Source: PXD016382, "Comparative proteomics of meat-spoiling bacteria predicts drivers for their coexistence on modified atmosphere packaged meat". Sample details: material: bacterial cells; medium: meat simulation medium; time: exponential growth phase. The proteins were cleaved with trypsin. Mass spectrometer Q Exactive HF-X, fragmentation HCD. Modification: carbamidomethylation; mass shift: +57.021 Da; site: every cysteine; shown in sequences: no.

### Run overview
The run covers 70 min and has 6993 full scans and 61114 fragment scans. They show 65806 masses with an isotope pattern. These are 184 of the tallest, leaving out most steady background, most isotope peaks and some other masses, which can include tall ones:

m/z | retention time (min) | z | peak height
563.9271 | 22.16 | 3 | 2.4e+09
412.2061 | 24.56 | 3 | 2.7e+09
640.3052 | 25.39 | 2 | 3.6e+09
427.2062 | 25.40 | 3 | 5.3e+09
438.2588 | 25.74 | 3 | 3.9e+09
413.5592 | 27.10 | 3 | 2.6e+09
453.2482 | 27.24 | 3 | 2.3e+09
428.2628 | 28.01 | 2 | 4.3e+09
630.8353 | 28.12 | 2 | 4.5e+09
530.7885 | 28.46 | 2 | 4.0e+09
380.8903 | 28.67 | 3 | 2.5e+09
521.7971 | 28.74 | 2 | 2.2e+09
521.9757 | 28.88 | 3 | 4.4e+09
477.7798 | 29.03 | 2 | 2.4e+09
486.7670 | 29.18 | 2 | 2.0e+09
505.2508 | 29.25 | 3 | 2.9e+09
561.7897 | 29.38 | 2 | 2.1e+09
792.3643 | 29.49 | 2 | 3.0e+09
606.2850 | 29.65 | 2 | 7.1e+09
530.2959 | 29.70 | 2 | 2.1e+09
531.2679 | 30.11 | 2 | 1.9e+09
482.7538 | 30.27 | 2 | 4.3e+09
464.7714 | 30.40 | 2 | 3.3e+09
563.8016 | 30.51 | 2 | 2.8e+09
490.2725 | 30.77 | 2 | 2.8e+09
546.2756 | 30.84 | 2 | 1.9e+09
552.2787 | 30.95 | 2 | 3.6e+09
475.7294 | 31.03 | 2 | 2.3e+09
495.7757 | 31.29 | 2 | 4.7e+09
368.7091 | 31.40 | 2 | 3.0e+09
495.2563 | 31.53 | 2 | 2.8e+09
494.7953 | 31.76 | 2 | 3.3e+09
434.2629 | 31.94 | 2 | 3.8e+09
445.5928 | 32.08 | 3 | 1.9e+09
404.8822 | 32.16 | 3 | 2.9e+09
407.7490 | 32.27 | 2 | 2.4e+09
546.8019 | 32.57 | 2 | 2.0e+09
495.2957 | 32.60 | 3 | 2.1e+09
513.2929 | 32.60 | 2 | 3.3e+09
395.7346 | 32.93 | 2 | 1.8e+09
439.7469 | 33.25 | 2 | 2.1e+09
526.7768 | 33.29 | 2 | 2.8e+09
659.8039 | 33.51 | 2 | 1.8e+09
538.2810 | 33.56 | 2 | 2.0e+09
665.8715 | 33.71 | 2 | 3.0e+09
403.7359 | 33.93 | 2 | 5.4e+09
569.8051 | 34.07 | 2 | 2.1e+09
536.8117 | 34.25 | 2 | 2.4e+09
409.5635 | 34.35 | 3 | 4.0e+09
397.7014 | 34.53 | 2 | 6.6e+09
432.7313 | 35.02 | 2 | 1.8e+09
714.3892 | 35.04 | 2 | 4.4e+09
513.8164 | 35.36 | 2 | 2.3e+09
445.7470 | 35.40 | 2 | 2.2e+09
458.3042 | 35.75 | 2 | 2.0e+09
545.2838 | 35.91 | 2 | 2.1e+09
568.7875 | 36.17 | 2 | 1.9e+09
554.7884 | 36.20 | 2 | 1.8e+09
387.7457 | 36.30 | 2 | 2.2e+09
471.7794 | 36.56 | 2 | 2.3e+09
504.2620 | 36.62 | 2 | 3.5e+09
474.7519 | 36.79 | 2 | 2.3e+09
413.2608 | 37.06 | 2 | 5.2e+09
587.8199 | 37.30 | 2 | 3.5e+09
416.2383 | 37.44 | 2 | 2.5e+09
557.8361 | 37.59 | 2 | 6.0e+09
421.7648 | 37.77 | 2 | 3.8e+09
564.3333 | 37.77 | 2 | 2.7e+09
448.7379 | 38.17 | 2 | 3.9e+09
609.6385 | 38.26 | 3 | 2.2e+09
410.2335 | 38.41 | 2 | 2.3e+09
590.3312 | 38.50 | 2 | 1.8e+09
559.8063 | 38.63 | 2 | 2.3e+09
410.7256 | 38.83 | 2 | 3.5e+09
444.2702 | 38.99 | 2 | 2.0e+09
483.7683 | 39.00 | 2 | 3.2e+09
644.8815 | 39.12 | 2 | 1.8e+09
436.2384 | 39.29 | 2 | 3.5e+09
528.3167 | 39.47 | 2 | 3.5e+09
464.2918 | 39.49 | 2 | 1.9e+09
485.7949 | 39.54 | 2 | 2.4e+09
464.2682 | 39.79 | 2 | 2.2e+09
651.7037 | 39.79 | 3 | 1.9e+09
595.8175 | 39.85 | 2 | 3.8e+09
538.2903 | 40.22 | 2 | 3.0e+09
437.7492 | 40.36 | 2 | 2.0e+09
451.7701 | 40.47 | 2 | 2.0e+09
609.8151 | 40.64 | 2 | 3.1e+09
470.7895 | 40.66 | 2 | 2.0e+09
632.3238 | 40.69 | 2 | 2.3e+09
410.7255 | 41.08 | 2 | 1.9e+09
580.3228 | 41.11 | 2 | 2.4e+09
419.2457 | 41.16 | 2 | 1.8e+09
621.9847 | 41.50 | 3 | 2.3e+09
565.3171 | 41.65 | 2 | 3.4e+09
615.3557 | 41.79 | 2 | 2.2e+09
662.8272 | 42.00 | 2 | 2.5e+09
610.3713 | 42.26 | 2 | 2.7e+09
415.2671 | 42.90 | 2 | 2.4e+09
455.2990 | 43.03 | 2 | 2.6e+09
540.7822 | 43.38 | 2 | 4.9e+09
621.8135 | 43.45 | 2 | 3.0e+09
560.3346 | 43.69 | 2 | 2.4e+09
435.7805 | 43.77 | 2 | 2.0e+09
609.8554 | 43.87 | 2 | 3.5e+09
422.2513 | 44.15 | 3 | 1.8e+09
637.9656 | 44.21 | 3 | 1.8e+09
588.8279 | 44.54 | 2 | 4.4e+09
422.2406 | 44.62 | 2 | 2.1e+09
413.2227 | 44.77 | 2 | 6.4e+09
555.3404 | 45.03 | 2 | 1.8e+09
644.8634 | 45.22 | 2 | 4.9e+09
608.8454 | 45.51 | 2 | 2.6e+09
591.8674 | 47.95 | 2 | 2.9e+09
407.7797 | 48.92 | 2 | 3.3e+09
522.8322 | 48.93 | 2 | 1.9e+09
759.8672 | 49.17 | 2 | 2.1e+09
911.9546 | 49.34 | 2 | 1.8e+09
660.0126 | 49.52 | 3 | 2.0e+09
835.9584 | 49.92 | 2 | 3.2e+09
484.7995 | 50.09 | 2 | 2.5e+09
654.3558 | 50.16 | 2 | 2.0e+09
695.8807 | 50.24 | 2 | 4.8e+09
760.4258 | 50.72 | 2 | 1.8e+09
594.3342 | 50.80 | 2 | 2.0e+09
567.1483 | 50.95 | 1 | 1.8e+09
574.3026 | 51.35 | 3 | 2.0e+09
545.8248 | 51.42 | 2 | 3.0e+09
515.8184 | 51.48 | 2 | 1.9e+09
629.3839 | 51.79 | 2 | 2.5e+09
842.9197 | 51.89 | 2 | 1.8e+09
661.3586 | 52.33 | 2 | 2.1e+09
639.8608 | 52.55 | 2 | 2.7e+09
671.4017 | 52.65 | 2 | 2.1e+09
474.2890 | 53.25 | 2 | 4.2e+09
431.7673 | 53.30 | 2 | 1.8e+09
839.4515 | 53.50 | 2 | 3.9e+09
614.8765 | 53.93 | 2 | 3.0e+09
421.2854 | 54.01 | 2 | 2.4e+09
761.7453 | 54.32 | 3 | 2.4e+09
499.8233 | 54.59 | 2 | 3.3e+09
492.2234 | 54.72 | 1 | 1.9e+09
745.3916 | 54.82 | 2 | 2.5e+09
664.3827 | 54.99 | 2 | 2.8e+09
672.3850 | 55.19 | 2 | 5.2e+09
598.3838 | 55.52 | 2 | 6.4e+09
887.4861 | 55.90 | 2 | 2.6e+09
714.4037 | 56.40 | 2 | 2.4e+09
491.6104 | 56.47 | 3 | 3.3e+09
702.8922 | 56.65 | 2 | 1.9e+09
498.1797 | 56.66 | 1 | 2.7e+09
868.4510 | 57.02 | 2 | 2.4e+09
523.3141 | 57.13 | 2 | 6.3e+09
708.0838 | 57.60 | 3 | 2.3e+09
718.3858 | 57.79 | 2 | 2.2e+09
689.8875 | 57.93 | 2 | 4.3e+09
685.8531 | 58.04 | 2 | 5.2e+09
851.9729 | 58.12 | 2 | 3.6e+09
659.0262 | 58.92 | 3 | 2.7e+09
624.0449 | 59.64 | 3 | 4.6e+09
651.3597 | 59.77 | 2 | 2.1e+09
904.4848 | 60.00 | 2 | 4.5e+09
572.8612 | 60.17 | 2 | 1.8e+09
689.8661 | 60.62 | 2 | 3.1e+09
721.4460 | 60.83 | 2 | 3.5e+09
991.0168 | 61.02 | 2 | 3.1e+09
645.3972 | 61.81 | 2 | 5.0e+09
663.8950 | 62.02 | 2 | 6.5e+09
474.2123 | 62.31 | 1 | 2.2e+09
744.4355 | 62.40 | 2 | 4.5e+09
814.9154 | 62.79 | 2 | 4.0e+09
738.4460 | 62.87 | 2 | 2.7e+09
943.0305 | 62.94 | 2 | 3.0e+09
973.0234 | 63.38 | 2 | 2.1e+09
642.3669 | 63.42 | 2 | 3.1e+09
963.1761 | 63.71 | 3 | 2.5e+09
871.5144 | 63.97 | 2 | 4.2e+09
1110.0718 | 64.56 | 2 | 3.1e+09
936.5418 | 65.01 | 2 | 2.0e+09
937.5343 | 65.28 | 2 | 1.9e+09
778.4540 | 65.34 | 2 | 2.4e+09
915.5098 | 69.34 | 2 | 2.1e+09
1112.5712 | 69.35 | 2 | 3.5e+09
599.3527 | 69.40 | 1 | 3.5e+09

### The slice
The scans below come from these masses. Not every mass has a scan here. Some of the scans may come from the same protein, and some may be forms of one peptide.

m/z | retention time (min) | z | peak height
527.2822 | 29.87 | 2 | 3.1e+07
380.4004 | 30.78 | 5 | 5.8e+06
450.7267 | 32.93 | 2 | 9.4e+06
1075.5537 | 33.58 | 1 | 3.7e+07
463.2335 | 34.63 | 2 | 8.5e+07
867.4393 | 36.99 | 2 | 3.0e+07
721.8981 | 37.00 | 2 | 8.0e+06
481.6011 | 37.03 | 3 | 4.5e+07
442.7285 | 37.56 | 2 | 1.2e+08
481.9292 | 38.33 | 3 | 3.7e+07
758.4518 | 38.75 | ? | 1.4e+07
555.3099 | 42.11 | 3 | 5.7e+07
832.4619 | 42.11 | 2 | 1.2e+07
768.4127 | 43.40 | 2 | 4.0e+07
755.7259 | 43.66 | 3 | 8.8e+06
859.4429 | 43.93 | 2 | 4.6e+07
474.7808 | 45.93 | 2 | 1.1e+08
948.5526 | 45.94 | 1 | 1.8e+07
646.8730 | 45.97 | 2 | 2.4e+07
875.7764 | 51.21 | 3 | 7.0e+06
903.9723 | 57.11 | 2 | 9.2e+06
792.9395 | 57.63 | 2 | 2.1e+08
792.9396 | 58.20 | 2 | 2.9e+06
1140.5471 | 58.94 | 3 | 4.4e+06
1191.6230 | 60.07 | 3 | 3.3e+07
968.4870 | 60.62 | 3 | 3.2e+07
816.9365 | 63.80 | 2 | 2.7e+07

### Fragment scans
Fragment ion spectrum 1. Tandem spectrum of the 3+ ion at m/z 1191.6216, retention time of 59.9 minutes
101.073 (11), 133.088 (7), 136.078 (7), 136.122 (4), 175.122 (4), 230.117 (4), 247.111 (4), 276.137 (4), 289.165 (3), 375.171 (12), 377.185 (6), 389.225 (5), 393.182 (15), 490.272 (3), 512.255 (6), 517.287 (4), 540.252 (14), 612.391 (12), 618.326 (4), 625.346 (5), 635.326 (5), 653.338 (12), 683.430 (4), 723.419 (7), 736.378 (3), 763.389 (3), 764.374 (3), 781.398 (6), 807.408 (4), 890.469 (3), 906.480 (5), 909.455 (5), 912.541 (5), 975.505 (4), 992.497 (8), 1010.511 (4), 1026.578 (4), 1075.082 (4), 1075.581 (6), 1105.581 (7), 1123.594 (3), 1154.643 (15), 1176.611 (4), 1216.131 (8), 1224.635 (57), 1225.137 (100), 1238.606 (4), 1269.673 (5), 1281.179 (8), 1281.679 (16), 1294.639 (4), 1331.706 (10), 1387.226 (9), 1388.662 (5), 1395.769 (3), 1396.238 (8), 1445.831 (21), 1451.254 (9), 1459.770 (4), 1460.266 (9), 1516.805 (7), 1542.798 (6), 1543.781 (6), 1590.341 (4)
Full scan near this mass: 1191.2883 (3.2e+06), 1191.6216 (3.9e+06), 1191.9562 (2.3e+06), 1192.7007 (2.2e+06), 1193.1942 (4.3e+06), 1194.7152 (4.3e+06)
Identified fragments:
101.073,immonium Q
136.078,immonium Y
175.122,y1
230.117,internal TQ
247.111,b2-H2O
276.137,internal QF
289.165,y2
375.171,b3-H2O
377.185,internal TQF
389.225,internal QFL
393.182,b3
490.272,internal TQFL
512.255,a4
517.287,internal QFLQ
540.252,b4
612.391,y5
625.346,a5
635.326,b5-H2O
653.338,b5
683.430,y6
763.389,b6-H2O
764.374,b6-NH3
781.398,b6
909.455,b7
912.541,y9
992.497,b8-H2O
1010.511,b8
1026.578,y10
1075.082,y21²⁺
1075.581,y21²⁺ M+1
1105.581,b9-H2O
1123.594,b9
1154.643,y12
1216.131,y24-NH3²⁺
1224.635,y24²⁺
1225.137,y24²⁺ M+1
1269.673,y13
1281.179,y25²⁺
1281.679,y25²⁺ M+1
1331.706,y26²⁺
1387.226,y27-NH3²⁺
1451.254,y28-NH3²⁺
1459.770,y28²⁺
1460.266,y28²⁺ M+1
1542.798,y15
Rank 1: YTQFLQQTIPSDLSGLHVCLDGANGATAPLLNR at M+2
Posterior probability: 99%
Alternative assignments: none close

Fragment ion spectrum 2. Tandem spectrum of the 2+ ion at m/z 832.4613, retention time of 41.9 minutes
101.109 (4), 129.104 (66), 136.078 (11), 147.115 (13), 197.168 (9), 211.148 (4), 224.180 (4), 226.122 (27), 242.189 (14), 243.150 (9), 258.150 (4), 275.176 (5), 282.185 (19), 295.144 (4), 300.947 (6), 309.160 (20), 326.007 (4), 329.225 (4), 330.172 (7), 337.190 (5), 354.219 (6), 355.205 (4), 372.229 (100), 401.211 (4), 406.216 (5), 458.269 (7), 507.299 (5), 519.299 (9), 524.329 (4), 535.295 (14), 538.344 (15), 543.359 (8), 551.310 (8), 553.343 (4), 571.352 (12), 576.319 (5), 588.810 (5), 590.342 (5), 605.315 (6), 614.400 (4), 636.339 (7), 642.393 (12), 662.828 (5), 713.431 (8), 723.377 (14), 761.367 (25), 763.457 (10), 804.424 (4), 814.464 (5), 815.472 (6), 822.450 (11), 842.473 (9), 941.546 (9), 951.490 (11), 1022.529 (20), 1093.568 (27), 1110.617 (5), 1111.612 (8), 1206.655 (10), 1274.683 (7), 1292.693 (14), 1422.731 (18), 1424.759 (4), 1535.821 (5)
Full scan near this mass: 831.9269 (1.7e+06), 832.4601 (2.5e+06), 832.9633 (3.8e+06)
Identified fragments:
101.109,a1
129.104,y1-H2O
136.078,immonium Y
147.115,y1
224.180,b2-H2O
226.122,internal PQ
242.189,b2
258.150,y2-NH3
275.176,y2
329.225,b3
330.172,internal LSE
354.219,y3-H2O
355.205,y3-NH3
372.229,y3
401.211,internal SELA
458.269,b4
535.295,y4
543.359,a5
553.343,b5-H2O
571.352,b5
614.400,a6
636.339,y5
642.393,b6
713.431,b7
723.377,y6
822.450,y7
842.473,b8
941.546,b9
951.490,y8
1022.529,y9
1093.568,y10
1111.612,b11-H2O
1206.655,y11
1274.683,b12-H2O
1292.693,b12
1422.731,y13
1535.821,y14
Rank 1: KLSELAAEVSTYPQK
Posterior probability: 99%
Alternative assignments: none close

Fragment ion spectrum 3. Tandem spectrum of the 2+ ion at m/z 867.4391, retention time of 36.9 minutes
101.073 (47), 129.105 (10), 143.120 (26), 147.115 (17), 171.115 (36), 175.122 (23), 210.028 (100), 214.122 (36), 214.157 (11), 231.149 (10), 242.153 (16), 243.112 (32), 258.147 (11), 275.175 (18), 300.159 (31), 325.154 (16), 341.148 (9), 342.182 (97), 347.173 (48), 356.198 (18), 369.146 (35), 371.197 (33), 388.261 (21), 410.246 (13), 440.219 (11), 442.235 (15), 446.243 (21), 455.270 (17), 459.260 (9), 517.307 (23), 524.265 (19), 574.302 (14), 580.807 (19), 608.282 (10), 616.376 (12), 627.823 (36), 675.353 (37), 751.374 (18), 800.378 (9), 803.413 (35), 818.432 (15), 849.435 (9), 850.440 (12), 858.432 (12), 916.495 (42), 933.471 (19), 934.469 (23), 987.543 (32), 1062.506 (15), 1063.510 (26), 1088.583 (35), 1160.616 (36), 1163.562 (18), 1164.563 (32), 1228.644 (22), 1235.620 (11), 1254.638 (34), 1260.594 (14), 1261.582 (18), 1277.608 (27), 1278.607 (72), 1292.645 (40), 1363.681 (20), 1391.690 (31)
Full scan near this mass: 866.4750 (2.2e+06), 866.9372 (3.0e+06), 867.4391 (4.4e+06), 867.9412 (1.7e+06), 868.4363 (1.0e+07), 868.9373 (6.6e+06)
Identified fragments:
101.073,immonium Q
143.120,a2
171.115,b2
175.122,y1
300.159,b3
347.173,y3
371.197,b4
442.235,b5
446.243,y4
574.302,y5
675.353,y6
800.378,b9-H2O
803.413,y7
858.432,prec-H2O²⁺
916.495,y8
987.543,y9
1088.583,y10
1228.644,y12-CH4SO
1235.620,y11
1292.645,y12
1363.681,y13
Rank 1: AVEAAGM[Oxidation]TALQTQVGDR
Posterior probability: 99%
Alternative assignments: none close
Likely also present: VNQLNTEDSDVELQK/2 at m/z 866.44, with y1 147.115, b2 214.122, y2 275.175, b3 342.182, y3 388.261, b4 455.270, y4 517.307, y5 616.376, y7 818.432, y8 933.471, y9 1062.506, y10 1163.562, y11 1277.608

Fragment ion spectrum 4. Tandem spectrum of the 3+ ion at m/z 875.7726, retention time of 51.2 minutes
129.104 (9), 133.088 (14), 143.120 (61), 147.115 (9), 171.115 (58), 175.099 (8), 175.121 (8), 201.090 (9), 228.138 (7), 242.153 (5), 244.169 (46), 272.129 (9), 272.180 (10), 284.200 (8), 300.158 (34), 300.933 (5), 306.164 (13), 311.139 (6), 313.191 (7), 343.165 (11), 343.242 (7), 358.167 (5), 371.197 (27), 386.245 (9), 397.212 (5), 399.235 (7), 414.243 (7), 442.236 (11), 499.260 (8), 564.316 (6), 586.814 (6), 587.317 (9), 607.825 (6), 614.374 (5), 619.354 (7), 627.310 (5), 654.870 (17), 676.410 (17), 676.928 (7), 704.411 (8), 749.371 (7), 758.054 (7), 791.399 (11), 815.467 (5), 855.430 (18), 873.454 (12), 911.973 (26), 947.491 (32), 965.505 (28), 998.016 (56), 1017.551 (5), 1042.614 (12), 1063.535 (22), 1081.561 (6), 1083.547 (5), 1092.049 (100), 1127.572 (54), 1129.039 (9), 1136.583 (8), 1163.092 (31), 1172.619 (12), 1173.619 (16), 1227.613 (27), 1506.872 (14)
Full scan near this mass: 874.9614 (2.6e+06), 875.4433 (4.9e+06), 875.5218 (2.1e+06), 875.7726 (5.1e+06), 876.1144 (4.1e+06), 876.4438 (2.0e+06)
Identified fragments:
143.120,a2
171.115,b2
175.121,y1
201.090,internal EA
228.138,internal QV
242.153,internal LQ
272.129,internal EAA
300.158,b3
306.164,y2
313.191,internal ALQ
358.167,internal VEE
371.197,b4
414.243,a5
442.236,b5
499.260,b6
627.310,y10²⁺
791.399,y13²⁺
855.430,y14²⁺
911.973,y15²⁺
947.491,y16²⁺
998.016,y17²⁺
1063.535,y18²⁺
1081.561,y8
1092.049,y19²⁺
1127.572,y20²⁺
1163.092,y21²⁺
1227.613,y22²⁺
Rank 1: AVEAAGMTALQTQVGDRYVVEEMR at M+1
Posterior probability: 90%
Alternative assignments: none close

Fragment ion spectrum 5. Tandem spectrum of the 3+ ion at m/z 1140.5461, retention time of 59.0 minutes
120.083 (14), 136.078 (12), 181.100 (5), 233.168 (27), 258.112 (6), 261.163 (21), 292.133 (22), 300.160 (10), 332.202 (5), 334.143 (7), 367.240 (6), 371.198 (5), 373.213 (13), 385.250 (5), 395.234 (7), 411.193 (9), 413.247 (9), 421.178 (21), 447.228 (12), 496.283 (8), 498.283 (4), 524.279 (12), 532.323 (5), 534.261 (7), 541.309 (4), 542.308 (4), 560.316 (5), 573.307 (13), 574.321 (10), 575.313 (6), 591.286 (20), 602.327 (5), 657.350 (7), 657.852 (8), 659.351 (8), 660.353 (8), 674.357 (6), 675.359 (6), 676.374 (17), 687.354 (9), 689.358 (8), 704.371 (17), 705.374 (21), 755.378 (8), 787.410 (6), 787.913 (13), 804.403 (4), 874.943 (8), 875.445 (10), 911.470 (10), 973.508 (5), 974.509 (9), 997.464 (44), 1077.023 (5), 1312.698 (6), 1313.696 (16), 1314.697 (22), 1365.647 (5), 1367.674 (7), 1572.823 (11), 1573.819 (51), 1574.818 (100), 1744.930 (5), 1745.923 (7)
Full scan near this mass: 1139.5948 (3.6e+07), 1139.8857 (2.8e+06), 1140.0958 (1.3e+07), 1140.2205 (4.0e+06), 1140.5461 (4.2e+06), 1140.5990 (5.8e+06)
Identified fragments:
120.083,immonium F
233.168,a2
261.163,b2
332.202,b3
373.213,y3
447.228,b4
532.323,a5
542.308,b5-H2O
560.316,b5
689.358,b6
755.378,y7
911.470,y9
1077.023,y21²⁺
1365.647,y26²⁺
1367.674,y13
Rank 1: LFADLETDFDVMGNTPN[Deamidated]GININDGVGSTHPEK at M+1
Posterior probability: 45%
Alternative assignments: LFADLETDFDVMGN[Deamidated]TPNGININDGVGSTHPEK at M+1 (prob. 40%)

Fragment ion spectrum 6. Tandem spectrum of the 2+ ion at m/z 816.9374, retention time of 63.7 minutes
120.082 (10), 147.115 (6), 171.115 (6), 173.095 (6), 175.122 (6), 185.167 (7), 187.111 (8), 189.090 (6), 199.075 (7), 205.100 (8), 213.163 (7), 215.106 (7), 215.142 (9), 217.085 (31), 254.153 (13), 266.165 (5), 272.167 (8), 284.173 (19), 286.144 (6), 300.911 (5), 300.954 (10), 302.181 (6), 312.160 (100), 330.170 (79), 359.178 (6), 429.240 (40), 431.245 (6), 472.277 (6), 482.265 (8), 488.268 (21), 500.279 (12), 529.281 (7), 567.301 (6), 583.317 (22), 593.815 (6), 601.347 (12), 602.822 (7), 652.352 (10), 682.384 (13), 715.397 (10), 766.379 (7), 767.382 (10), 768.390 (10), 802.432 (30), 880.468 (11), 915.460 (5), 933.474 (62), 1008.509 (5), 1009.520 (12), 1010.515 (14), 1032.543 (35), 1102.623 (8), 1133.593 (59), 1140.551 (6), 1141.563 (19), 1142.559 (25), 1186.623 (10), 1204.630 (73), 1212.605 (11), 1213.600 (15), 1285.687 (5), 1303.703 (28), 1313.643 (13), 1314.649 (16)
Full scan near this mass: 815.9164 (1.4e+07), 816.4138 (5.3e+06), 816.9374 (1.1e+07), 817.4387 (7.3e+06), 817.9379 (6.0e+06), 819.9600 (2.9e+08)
Identified fragments:
120.082,immonium F
147.115,y1
171.115,internal VA
173.095,internal AT
185.167,internal IV-CO
189.090,a2
199.075,b2-H2O
205.100,internal GF
213.163,internal IV
215.142,internal TI
217.085,b2
266.165,y2-H2O
284.173,y2
312.160,b3-H2O
330.170,b3
429.240,b4
431.245,y3
482.265,b5-H2O
488.268,y4
500.279,b5
567.301,y10²⁺
583.317,b6-H2O
593.815,y11-H2O²⁺
602.822,y11²⁺
652.352,y12²⁺
682.384,b7-H2O
715.397,y6
802.432,y7
915.460,y8-H2O
933.474,y8
1032.543,y9
1133.593,y10
1186.623,y11-H2O
1204.630,y11
1285.687,y12-H2O
1303.703,y12
Rank 1: DTIVATVMSNLGFHK
Posterior probability: 99%
Alternative assignments: none close

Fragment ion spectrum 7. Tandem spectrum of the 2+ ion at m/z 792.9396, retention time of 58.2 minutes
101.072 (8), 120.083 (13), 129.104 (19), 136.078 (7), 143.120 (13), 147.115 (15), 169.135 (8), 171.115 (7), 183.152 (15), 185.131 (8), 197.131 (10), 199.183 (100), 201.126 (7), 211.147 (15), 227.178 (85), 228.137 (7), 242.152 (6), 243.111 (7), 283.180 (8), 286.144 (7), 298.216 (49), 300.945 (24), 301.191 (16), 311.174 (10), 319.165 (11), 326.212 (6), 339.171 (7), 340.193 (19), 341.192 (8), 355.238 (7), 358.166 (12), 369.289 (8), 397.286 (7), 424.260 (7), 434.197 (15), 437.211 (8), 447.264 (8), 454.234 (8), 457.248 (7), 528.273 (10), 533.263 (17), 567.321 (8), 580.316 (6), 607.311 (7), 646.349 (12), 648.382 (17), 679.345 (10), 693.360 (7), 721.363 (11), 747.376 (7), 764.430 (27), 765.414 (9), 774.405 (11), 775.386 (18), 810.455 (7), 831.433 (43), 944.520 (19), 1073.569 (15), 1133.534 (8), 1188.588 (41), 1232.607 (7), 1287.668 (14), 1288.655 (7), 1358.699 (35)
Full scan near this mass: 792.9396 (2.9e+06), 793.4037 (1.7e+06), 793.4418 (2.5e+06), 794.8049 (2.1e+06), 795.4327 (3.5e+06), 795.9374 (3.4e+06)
Identified fragments:
101.072,immonium Q
129.104,y1-H2O
143.120,internal AV-CO
147.115,y1
171.115,internal AV
185.131,internal IA
199.183,a2
227.178,b2
242.152,internal QI
286.144,internal AVD
298.216,b3
319.165,y3
358.166,internal DEL
369.289,a4
397.286,b4
434.197,y4
533.263,y5
646.349,y6
774.405,y7
831.433,y8
944.520,y9
1073.569,y10
1188.588,y11
1287.668,y12
1358.699,y13
Rank 1: IIAVDELGQIVDGDK
Posterior probability: 99%
Alternative assignments: none close

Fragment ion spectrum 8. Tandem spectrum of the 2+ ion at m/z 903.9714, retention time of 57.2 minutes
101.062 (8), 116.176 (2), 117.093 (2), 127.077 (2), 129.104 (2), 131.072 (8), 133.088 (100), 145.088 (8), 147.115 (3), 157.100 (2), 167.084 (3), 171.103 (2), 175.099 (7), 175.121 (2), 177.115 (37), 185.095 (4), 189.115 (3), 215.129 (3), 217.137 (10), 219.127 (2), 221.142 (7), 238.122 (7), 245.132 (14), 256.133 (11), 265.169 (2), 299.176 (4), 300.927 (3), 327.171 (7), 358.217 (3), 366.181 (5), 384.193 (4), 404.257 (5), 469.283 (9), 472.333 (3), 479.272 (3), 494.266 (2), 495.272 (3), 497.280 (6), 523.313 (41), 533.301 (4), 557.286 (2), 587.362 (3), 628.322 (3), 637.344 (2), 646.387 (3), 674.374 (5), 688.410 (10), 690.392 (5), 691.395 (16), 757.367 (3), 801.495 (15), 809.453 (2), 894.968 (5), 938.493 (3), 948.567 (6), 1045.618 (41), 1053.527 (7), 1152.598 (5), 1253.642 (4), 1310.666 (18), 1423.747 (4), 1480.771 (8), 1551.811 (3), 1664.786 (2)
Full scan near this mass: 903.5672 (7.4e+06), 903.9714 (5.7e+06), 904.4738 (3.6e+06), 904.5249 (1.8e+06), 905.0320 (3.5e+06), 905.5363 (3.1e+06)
Identified fragments:
129.104,y1-H2O
147.115,y1
157.100,a2
167.084,b2-H2O
185.095,b2
238.122,b3-H2O
256.133,b3
299.176,a4
327.171,b4
366.181,b5-H2O
384.193,b5
404.257,y4
469.283,a6
479.272,b6-H2O
497.280,b6
533.301,y5
637.344,b8-H2O
646.387,y6
809.453,y7
894.968,prec-H2O²⁺
938.493,y8
1053.527,y9
1152.598,y10
1253.642,y11
1310.666,y12
1423.747,y13
1480.771,y14
1551.811,y15
Rank 1: PSAAGLGTVDEYLEGSLK
Posterior probability: 99%
Alternative assignments: none close

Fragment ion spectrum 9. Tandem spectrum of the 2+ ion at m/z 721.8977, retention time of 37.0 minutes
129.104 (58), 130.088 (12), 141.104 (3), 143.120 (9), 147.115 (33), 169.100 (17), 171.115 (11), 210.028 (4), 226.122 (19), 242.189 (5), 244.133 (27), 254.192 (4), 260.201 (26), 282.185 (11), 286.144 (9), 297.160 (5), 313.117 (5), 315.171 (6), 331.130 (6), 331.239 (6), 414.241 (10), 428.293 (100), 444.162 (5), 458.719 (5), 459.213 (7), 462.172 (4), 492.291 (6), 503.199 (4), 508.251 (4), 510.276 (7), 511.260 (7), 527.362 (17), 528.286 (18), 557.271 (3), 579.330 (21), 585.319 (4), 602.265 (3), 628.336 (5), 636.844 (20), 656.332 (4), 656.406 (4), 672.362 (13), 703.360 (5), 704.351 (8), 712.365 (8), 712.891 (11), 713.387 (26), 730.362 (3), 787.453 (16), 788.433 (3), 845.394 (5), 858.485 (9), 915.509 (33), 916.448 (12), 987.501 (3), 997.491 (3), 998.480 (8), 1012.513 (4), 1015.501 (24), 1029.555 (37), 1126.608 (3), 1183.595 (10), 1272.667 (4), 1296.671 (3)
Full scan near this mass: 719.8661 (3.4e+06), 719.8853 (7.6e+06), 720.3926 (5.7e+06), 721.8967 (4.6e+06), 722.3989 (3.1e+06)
Identified fragments:
129.104,y1-H2O
130.088,y1-NH3
141.104,internal PA-CO
143.120,a2
147.115,y1
169.100,internal PA
171.115,b2
242.189,y2-H2O
244.133,internal DK
260.201,y2
282.185,internal PAI
286.144,b3
315.171,internal ADK
331.239,y3
414.241,b4
428.293,y4
458.719,b9²⁺
508.251,b10²⁺
510.276,b5-H2O
511.260,b5-NH3
527.362,y5
528.286,b5
579.330,y11²⁺
628.336,y12-NH3²⁺
636.844,y12²⁺
656.406,y6
672.362,y13²⁺
712.891,prec-H2O²⁺
713.387,prec-NH3²⁺
787.453,y7
858.485,y8
915.509,y9
987.501,a10
997.491,b10-H2O
998.480,b10-NH3
1015.501,b10
1029.555,y10
1183.595,b12
1296.671,b13
Rank 1: VADKNGAMEVPAIK
Posterior probability: 99%
Alternative assignments: none close

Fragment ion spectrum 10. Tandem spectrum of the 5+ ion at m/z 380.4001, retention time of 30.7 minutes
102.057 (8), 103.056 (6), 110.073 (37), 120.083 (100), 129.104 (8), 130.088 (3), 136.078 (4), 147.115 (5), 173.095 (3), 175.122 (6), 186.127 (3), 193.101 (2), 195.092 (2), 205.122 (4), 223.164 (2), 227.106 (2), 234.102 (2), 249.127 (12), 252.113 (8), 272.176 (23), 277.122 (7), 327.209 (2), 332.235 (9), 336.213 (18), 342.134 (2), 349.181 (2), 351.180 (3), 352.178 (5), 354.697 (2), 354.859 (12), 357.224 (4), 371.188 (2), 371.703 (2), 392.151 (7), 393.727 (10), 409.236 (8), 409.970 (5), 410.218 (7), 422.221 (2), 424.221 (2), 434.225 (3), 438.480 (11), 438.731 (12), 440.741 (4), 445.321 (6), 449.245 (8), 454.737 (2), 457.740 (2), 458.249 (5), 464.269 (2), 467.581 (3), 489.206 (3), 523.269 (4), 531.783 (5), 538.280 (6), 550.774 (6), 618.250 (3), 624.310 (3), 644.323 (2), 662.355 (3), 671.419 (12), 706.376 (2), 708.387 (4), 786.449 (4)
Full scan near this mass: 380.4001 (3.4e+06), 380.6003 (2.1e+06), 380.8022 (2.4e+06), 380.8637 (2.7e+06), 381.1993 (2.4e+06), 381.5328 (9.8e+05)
Identified fragments:
102.057,immonium E
110.073,immonium H
120.083,immonium F
175.122,y1
195.092,internal GH
205.122,y3²⁺
252.113,internal GGH
272.176,y2
327.209,internal VLN
349.181,y9³⁺
351.180,internal GGHV
354.697,y6²⁺
409.236,y3
410.218,y7-H2O²⁺
454.737,y8²⁺
464.269,internal HVLN
467.581,y12³⁺
523.269,y9²⁺
538.280,y4
624.310,b12²⁺
644.323,y11²⁺
708.387,y6
Rank 1: FGGHVLNQHAEGIEHPR
Posterior probability: 99%
Alternative assignments: none close

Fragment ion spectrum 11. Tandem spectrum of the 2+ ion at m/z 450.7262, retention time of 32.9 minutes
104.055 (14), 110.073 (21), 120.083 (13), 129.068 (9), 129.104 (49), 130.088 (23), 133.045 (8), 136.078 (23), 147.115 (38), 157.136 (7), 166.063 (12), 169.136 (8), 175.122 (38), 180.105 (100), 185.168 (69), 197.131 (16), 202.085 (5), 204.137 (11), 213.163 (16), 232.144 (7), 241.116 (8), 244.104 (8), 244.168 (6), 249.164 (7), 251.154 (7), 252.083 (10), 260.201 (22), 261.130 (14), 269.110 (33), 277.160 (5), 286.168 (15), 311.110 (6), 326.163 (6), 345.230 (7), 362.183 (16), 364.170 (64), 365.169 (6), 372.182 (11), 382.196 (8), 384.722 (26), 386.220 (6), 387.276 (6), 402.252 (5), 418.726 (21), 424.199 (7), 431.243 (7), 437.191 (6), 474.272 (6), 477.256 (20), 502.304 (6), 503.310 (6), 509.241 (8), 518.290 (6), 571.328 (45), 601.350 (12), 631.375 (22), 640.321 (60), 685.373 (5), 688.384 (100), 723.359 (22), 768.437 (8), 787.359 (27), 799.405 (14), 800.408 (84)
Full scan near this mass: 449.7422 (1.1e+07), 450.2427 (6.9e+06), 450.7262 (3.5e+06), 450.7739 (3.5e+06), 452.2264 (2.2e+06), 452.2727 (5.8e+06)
Identified fragments:
104.055,immonium M
129.104,y1-H2O
130.088,y1-NH3
133.045,immonium C(cam)
136.078,immonium Y
147.115,y1
197.131,b2-CH4SO
204.137,y2
261.130,b2
364.170,y3
418.726,prec-CH4SO²⁺
424.199,b3
437.191,internal YIC
477.256,y4
640.321,y5
723.359,y6-CH4SO
787.359,y6
Rank 1: IM[Oxidation]YICGK
Posterior probability: 99%
Alternative assignments: none close

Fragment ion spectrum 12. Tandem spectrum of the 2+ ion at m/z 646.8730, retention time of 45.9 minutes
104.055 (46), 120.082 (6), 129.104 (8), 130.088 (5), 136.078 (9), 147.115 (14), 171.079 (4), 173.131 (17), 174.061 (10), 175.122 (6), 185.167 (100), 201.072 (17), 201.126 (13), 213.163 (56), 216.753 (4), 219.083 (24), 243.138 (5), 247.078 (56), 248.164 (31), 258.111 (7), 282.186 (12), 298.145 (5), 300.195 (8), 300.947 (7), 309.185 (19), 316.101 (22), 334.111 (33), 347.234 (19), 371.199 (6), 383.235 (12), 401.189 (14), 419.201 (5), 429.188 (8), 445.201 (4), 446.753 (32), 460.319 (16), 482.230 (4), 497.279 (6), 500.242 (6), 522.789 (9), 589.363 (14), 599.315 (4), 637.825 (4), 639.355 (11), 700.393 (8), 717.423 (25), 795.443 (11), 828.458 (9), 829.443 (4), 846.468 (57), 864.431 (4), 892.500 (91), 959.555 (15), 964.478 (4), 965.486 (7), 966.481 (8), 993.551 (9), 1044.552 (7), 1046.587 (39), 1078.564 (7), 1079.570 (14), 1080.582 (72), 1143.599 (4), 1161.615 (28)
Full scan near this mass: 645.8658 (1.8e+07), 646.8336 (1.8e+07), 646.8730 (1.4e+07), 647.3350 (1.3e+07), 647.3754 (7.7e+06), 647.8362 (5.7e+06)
Identified fragments:
136.078,immonium Y
175.122,y1
185.167,a2
213.163,b2
282.186,b3-H2O
300.195,b3
383.235,b4-H2O
446.753,y8²⁺
497.279,y9²⁺
639.355,y5
795.443,y7
892.500,y8
993.551,y9
1080.582,y10
Rank 1: VISTPGVSYLTR
Posterior probability: 99%
Alternative assignments: none close

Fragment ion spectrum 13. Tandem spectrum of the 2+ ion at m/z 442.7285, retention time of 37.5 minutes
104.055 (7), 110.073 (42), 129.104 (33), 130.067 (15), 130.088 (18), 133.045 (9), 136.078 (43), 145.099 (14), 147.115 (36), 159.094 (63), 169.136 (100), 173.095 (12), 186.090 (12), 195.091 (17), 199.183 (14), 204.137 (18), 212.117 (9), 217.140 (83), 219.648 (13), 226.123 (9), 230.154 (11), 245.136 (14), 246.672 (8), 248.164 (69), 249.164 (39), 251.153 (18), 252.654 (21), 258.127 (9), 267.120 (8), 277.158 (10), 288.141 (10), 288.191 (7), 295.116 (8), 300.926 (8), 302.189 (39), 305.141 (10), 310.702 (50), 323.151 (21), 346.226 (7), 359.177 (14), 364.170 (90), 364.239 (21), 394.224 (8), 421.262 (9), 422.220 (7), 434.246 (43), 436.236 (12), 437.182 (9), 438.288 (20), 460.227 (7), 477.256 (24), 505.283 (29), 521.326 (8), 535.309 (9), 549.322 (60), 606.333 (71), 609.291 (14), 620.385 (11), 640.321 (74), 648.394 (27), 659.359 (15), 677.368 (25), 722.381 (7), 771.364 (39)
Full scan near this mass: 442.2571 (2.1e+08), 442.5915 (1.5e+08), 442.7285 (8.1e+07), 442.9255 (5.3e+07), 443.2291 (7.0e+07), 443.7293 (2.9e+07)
Against scan 11, the neutral mass is about 16.00 Da lighter. Recurring here: that scan's y1, y2, y3, y4 and y5. Moved by the same mass: that scan's b2 to 245.136, y6 to 771.364.
Identified fragments:
104.055,immonium M
129.104,y1-H2O
130.088,y1-NH3
133.045,immonium C(cam)
136.078,immonium Y
147.115,y1
204.137,y2
217.140,a2
245.136,b2
364.170,y3
460.227,y4-NH3
477.256,y4
640.321,y5
771.364,y6
Rank 1: IMYICGK
Posterior probability: 99%
Alternative assignments: none close
Likely also present: LLHGQVATAWTK/3 at m/z 442.26, with y2 248.164, b3 364.239, b4 421.262, y3 434.246, y4 505.283, b5 549.322, y5 606.333, b6 648.394, y6 677.368

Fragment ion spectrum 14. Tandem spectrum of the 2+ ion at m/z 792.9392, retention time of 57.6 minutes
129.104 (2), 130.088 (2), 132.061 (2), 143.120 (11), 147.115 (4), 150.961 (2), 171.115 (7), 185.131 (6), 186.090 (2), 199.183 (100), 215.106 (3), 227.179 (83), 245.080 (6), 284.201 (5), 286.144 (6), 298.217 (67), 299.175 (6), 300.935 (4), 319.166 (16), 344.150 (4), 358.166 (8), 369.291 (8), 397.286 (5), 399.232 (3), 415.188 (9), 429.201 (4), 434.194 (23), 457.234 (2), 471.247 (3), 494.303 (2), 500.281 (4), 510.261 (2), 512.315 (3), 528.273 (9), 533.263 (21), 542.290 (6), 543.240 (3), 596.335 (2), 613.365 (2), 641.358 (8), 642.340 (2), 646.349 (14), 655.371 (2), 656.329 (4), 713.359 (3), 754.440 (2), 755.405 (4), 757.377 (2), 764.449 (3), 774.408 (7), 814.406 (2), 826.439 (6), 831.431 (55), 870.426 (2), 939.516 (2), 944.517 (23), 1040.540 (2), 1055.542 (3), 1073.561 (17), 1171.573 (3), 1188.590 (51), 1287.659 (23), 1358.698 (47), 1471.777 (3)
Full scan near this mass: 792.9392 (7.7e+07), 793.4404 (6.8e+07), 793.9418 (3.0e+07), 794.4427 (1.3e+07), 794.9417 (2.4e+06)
Same precursor as scan 7. The peaks in common include scan 7's y6, y7, y8, y9, y10, y11, y12 and y13.
Identified fragments:
129.104,y1-H2O
130.088,y1-NH3
143.120,internal AV-CO
147.115,y1
171.115,internal AV
185.131,internal IA
186.090,internal GQ
199.183,a2
215.106,internal VD
227.179,b2
245.080,internal DE
284.201,internal IAV
286.144,internal AVD
298.217,b3
299.175,internal LGQ
319.166,y3
344.150,internal VDE
358.166,internal DEL
369.291,a4
397.286,b4
399.232,internal IAVD
415.188,internal AVDE
434.194,y4
457.234,internal VDEL
494.303,b5-H2O
512.315,b5
533.263,y5
613.365,a6
641.358,b6
646.349,y6
754.440,b7
757.377,y7-NH3
774.408,y7
814.406,y8-NH3
831.431,y8
944.517,y9
1055.542,y10-H2O
1073.561,y10
1171.573,y11-NH3
1188.590,y11
1287.659,y12
1358.698,y13
1471.777,y14
Rank 1: IIAVDELGQIVDGDK
Posterior probability: 99%
Alternative assignments: none close

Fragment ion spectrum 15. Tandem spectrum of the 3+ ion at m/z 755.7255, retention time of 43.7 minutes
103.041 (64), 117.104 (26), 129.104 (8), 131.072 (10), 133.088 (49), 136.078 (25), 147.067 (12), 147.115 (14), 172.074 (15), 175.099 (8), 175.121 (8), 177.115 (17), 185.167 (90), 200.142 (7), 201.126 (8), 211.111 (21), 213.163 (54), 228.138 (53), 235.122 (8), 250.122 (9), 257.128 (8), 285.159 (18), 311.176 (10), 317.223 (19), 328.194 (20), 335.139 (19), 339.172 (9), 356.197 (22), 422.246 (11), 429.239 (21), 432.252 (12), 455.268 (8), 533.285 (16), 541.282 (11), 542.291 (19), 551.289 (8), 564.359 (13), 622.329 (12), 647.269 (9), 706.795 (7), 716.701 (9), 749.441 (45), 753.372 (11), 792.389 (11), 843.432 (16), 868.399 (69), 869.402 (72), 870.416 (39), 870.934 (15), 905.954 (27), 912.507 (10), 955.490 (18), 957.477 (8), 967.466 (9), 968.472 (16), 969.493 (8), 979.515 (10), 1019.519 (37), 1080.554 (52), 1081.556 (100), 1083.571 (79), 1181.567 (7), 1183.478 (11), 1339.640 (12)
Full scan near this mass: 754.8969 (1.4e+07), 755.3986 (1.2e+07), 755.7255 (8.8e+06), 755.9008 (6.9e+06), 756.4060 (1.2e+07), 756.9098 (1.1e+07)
Identified fragments:
129.104,y1-H2O
147.115,y1
200.142,a2
211.111,b2-NH3
228.138,b2
257.128,internal QGA
285.159,b3
317.223,y3
339.172,b4-NH3
356.197,b4
432.252,y4
455.268,b5
792.389,y15²⁺
843.432,y8
905.954,y18²⁺
955.490,y19²⁺
957.477,y9
1019.519,y21²⁺
1181.567,y11
1339.640,y13
Rank 1: VQGAVAGVMISASHNPAQDN[Deamidated]GIK
Posterior probability: 98%
Alternative assignments: none close

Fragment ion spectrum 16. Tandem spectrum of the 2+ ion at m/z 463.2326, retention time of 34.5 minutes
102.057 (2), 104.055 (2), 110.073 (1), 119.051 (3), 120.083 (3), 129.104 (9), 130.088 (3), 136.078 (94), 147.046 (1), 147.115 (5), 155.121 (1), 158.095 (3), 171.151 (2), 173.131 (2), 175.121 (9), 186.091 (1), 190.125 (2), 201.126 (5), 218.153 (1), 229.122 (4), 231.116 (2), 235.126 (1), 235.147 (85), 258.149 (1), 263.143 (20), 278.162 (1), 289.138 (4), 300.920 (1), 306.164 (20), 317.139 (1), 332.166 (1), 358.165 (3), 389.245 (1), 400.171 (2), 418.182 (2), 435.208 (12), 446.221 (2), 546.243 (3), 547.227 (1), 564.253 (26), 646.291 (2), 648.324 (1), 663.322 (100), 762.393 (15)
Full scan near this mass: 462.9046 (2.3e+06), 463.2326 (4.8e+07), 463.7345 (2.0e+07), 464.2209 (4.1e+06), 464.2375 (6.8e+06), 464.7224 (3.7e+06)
Identified fragments:
102.057,immonium E
104.055,immonium M
136.078,immonium Y
158.095,y1-NH3
175.121,y1
201.126,internal VE-CO
229.122,internal VE
235.147,a2
263.143,b2
289.138,y2-NH3
306.164,y2
332.166,y5²⁺
358.165,internal VEE
418.182,y3-NH3
435.208,y3
546.243,y4-H2O
547.227,y4-NH3
564.253,y4
646.291,y5-NH3
663.322,y5
762.393,y6
Rank 1: YVVEEMR
Posterior probability: 99%
Alternative assignments: none close

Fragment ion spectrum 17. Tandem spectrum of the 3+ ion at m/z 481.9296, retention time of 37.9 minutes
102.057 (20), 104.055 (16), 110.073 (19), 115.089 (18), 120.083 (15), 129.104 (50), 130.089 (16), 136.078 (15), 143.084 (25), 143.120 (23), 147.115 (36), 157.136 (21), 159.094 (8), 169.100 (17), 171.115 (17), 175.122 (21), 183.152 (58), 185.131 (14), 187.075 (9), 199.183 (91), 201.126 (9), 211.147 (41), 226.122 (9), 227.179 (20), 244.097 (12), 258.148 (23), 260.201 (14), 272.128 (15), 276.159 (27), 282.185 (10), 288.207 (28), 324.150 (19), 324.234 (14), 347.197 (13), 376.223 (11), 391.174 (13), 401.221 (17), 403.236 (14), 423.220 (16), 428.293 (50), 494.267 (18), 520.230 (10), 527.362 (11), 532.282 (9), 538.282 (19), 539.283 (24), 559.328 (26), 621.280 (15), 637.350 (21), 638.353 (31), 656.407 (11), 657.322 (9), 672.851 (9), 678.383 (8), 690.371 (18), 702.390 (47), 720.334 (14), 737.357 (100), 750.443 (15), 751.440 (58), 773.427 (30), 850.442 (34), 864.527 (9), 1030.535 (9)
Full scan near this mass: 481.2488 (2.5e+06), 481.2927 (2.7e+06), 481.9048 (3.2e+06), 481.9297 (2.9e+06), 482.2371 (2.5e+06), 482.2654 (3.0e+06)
Relative to scan 9, this peptide measures about 0.99 Da heavier. The peaks in common include scan 9's b2, y1, y2, y4, y5 and y6. Shifted by that mass, divided by the ion's charge: scan 9's y10 to 1030.535, y13²⁺ to 672.851.
Identified fragments:
102.057,immonium E
104.055,immonium M
129.104,y1-H2O
130.089,y1-NH3
143.120,a2
147.115,y1
171.115,b2
258.148,a3
260.201,y2
428.293,y4
527.362,y5
656.407,y6
672.851,y13²⁺
1030.535,y10
Rank 1: VADKN[Deamidated]GAMEVPAIK
Posterior probability: 95%
Alternative assignments: none close

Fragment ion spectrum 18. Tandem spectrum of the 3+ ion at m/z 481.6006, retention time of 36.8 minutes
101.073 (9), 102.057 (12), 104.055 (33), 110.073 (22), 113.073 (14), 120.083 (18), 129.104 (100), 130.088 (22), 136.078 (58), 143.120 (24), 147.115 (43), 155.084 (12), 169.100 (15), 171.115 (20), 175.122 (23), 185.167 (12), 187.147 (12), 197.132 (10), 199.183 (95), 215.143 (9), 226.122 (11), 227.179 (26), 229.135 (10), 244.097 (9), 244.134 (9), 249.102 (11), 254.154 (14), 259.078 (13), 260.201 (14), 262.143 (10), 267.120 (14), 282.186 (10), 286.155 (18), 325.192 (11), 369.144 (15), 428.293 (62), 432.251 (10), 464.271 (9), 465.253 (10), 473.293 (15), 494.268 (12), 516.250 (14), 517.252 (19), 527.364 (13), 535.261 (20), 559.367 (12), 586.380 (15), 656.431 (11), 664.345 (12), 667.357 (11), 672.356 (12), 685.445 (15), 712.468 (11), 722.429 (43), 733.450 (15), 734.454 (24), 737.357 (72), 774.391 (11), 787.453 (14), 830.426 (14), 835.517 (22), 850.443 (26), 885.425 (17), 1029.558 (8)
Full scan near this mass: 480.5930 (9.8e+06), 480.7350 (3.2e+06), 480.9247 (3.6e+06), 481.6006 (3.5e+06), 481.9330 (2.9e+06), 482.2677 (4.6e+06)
The same neutral mass as scan 9, at another charge and at about the same time. The peaks in common include scan 9's b2, y1, y2, y4, y5, y7, y10 and y13²⁺.
Identified fragments:
102.057,immonium E
104.055,immonium M
129.104,y1-H2O
130.088,y1-NH3
143.120,a2
147.115,y1
171.115,b2
260.201,y2
282.186,internal PAI
428.293,y4
527.364,y5
672.356,y13²⁺
787.453,y7
1029.558,y10
Rank 1: VADKNGAMEVPAIK
Posterior probability: 99%
Alternative assignments: none close

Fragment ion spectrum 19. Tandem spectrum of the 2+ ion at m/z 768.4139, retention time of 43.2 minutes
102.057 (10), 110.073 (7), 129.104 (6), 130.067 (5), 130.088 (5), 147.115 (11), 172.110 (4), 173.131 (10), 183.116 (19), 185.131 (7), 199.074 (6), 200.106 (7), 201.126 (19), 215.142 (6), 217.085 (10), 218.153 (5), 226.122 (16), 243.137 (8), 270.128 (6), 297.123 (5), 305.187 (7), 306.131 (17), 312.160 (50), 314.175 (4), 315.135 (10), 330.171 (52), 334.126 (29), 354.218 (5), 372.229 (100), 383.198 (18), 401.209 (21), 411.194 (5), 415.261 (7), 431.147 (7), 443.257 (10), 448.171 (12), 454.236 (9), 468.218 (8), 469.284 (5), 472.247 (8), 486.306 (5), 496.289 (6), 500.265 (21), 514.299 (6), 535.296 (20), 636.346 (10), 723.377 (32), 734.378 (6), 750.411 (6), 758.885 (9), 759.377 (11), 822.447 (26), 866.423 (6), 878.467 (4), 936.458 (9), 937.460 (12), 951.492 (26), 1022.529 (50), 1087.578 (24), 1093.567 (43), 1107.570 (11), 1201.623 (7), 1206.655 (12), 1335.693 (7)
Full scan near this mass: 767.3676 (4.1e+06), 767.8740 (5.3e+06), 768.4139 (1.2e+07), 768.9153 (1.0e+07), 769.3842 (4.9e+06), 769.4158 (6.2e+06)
Against scan 2, the neutral mass is about 128.09 Da lighter. The peaks in common include scan 2's y4, y5, y6, y7, y8, y9, y10 and y11. Shifted by that mass: that scan's b3 to 201.126 (b2 here), b4 to 330.171 (b3 here), b5 to 443.257 (b4 here), b6 to 514.299 (b5 here).
Identified fragments:
102.057,immonium E
129.104,y1-H2O
130.088,y1-NH3
147.115,y1
173.131,a2
183.116,b2-H2O
185.131,internal LA
199.074,internal SE-H2O
201.126,b2
215.142,internal EL-CO
217.085,internal SE
226.122,internal PQ
243.137,internal EL
312.160,b3-H2O
314.175,internal ELA
330.171,b3
354.218,y3-H2O
372.229,y3
401.209,internal SELA
415.261,a4
443.257,b4
496.289,b5-H2O
514.299,b5
535.296,y4
636.346,y5
723.377,y6
822.447,y7
951.492,y8
1022.529,y9
1093.567,y10
1206.655,y11
1335.693,y12
Rank 1: LSELAAEVSTYPQK
Posterior probability: 99%
Alternative assignments: none close

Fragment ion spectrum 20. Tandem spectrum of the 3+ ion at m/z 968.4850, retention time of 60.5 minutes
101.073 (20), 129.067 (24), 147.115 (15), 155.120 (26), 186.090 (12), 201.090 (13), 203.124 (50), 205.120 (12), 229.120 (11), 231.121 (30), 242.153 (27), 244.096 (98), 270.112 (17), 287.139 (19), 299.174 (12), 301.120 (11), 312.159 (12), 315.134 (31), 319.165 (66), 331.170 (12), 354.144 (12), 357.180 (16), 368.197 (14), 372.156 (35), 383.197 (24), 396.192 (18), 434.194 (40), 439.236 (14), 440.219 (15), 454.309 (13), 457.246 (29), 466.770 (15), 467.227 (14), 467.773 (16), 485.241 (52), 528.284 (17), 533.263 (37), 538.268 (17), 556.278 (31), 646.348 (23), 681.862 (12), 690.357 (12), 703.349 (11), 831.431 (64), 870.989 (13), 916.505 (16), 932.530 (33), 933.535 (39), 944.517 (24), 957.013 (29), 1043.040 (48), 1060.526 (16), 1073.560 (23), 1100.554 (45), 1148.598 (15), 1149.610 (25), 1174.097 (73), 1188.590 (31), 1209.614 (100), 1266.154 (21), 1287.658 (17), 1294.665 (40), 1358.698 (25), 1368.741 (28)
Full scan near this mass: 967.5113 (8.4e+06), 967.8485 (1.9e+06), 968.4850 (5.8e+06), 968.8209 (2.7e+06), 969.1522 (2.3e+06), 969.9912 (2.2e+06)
Identified fragments:
101.073,a2
129.067,b2
147.115,y1
186.090,internal GQ
242.153,internal QI
244.096,b3
287.139,a4
299.174,internal LGQ
315.134,b4
319.165,y3
354.144,b5-H2O
357.180,internal DAGL
372.156,b5
434.194,y4
457.246,a6
467.227,b6-H2O
485.241,b6
528.284,y10-H2O²⁺
533.263,y5
538.268,b7-H2O
556.278,b7
646.348,y6
703.349,b8
831.431,y8
870.989,y16²⁺
944.517,y9
957.013,y18²⁺
1043.040,y20²⁺
1073.560,y10
1100.554,y21²⁺
1174.097,y22²⁺
1188.590,y11
1209.614,y23²⁺
1266.154,y24²⁺
1287.658,y12
1294.665,y25²⁺
1358.698,y13
Rank 1: GADAGLAFDGDGDRIIAVDELGQIVDGDK at M+1
Posterior probability: 99%
Alternative assignments: none close

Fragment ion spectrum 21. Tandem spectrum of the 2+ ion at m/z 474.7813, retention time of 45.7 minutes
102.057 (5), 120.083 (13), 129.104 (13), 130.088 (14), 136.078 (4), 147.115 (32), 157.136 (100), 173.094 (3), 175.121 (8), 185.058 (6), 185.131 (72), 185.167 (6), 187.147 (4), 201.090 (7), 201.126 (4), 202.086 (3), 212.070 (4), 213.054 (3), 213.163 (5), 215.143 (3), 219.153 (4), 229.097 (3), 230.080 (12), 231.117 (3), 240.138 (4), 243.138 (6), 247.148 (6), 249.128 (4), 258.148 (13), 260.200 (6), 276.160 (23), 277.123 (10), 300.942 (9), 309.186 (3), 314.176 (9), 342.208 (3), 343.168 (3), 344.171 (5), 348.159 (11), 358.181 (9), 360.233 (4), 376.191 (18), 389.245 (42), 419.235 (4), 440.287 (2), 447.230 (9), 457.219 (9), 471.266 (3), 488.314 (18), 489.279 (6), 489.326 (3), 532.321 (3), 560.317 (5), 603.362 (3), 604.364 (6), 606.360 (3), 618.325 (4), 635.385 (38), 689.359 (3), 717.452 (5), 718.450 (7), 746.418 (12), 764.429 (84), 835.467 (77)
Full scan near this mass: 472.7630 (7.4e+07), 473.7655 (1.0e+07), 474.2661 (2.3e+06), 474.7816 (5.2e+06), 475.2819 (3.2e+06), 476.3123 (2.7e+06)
Identified fragments:
102.057,immonium E
120.083,immonium F
129.104,y1-H2O
130.088,y1-NH3
147.115,y1
157.136,a2
173.094,internal AE-CO
185.131,b2
185.167,internal VL-CO
201.090,internal AE
213.163,internal VL
215.143,internal LE-CO
219.153,internal FV-CO
243.138,internal LE
247.148,internal FV
249.128,internal EF-CO
258.148,y2-H2O
276.160,y2
277.123,internal EF
314.176,b3
342.208,internal VLE
348.159,internal AEF
358.181,internal EFV-H2O
360.233,internal FVL
376.191,internal EFV
389.245,y3
447.230,internal AEFV
488.314,y4
489.279,internal EFVL
532.321,a5
560.317,b5
635.385,y5
746.418,y6-H2O
764.429,y6
835.467,y7
Rank 1: LAEFVLEK
Posterior probability: 99%
Alternative assignments: none close

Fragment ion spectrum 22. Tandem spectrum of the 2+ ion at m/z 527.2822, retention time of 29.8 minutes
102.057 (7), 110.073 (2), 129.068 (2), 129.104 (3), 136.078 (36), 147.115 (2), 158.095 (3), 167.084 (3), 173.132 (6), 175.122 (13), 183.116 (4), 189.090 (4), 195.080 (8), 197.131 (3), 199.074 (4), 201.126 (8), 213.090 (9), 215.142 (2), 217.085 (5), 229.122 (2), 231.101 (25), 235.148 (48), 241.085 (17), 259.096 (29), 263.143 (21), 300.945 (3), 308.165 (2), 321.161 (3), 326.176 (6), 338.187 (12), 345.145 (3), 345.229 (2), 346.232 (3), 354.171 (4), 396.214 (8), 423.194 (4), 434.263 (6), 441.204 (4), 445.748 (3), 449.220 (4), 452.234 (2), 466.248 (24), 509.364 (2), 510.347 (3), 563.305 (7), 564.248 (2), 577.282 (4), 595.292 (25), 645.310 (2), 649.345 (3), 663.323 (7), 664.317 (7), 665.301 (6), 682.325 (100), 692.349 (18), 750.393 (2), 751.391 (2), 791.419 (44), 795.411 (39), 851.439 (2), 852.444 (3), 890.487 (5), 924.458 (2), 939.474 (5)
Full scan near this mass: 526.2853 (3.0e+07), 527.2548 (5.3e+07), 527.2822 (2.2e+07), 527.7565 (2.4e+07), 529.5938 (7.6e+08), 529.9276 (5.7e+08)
Relative to scan 16, this peptide measures about 128.10 Da heavier. The peaks in common include scan 16's b2. Moved by the same mass, divided by the ion's charge: scan 16's y2 to 434.263 (y3 here), y3 to 563.305 (y4 here), y4 to 692.349 (y5 here), y5 to 791.419 (y6 here), y5²⁺ to 396.214 (y6²⁺ here).
Identified fragments:
102.057,immonium E
129.104,y1-H2O
136.078,immonium Y
147.115,y1
235.148,a2
263.143,b2
396.214,y6²⁺
434.263,y3
445.748,y7²⁺
563.305,y4
692.349,y5
791.419,y6
890.487,y7
Rank 1: YVVEEMRK
Posterior probability: 99%
Alternative assignments: none close
Likely also present: EEISEQYR/2 at m/z 527.25, with y1 175.122, b2 259.096, y2 338.187, y3 466.248, y4 595.292, y5 682.325, y6 795.411, y7 924.458

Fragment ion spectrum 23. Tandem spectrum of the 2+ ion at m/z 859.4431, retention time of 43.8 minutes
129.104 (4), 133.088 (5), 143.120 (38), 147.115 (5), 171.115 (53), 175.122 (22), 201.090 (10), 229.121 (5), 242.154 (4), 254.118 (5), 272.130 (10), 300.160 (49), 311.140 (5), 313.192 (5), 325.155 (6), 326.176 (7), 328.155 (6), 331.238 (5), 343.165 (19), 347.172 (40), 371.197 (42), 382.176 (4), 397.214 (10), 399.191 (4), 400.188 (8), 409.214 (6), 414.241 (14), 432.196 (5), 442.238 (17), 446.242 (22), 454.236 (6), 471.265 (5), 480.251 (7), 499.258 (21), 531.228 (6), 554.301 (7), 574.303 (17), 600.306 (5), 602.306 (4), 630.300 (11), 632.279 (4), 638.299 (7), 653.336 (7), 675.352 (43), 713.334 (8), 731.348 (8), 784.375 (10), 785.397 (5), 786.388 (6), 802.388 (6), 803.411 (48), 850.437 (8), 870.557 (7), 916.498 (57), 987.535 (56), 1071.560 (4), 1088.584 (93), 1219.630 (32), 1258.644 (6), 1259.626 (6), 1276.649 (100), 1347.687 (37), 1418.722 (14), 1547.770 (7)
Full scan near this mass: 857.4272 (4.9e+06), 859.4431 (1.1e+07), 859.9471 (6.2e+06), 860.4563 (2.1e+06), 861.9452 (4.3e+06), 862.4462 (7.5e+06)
Compared with scan 3, the neutral mass is about 15.99 Da lighter. Shared peaks include scan 3's y3, y4, y5, y6, y7, y8, y9 and y10. Moved by the same mass: scan 3's y11 to 1219.630, y12 to 1276.649, y13 to 1347.687.
Identified fragments:
143.120,a2
171.115,b2
175.122,y1
201.090,internal EA
229.121,internal VE
242.154,internal LQ
254.118,internal EAA-H2O
272.130,internal EAA
300.160,b3
313.192,internal ALQ
347.172,y3
371.197,b4
400.188,internal QVGD
414.241,a5
442.238,b5
446.242,y4
471.265,a6
499.258,b6
574.303,y5
602.306,a7
630.300,b7
675.352,y6
713.334,b8-H2O
731.348,b8
784.375,b9-H2O
785.397,y7-H2O
786.388,y7-NH3
802.388,b9
803.411,y7
850.437,prec-H2O²⁺
916.498,y8
987.535,y9
1071.560,y10-NH3
1088.584,y10
1219.630,y11
1258.644,y12-H2O
1259.626,y12-NH3
1276.649,y12
1347.687,y13
1418.722,y14
1547.770,y15
Rank 1: AVEAAGMTALQTQVGDR
Posterior probability: 99%
Alternative assignments: none close

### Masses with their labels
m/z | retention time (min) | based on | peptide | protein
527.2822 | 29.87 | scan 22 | YVVEEMRK | glmM
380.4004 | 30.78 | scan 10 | FGGHVLNQHAEGIEHPR | glmM
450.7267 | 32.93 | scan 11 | IM[Oxidation]YICGK | glmM
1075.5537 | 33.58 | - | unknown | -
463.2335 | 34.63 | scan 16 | YVVEEMR | glmM
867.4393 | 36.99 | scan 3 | AVEAAGM[Oxidation]TALQTQVGDR | glmM
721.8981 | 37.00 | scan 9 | VADKNGAMEVPAIK | glmM
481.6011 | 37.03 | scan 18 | VADKNGAMEVPAIK | glmM
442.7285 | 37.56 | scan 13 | IMYICGK | glmM
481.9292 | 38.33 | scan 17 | VADKN[Deamidated]GAMEVPAIK | glmM
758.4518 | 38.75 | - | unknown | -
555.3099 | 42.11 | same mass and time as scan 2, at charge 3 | KLSELAAEVSTYPQK | glmM
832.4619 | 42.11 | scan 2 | KLSELAAEVSTYPQK | glmM
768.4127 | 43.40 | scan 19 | LSELAAEVSTYPQK | glmM
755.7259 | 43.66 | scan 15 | VQGAVAGVMISASHNPAQDN[Deamidated]GIK | glmM
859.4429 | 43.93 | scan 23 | AVEAAGMTALQTQVGDR | glmM
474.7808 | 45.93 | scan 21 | LAEFVLEK | glmM
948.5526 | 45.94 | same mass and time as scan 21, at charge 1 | LAEFVLEK | glmM
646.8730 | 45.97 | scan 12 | VISTPGVSYLTR | glmM
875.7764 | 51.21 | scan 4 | AVEAAGMTALQTQVGDRYVVEEMR at M+1 | glmM
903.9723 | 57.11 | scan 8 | PSAAGLGTVDEYLEGSLK | glmM
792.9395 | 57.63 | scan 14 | IIAVDELGQIVDGDK | glmM
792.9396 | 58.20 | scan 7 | IIAVDELGQIVDGDK | glmM
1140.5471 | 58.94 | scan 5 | LFADLETDFDVMGNTPN[Deamidated]GININDGVGSTHPEK at M+1 (uncertain) | glmM
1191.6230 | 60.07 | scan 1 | YTQFLQQTIPSDLSGLHVCLDGANGATAPLLNR at M+2 | glmM
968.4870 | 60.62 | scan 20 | GADAGLAFDGDGDRIIAVDELGQIVDGDK at M+1 | glmM
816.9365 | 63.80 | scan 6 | DTIVATVMSNLGFHK | glmM

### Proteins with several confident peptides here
- Scans 1, 2, 3, 4, 5, 6, 7, 8, 9, 10, 11, 12, 13, 14, 15, 16, 17, 18, 19, 20, 21, 22 and 23: 18 peptides of Phosphoglucosamine mutase (glmM, A0A2R7ZWE5). These scans cover residues 29-45, 79-113, 144-270, 281-320, 361-375 and 381-394 of its 452 residues.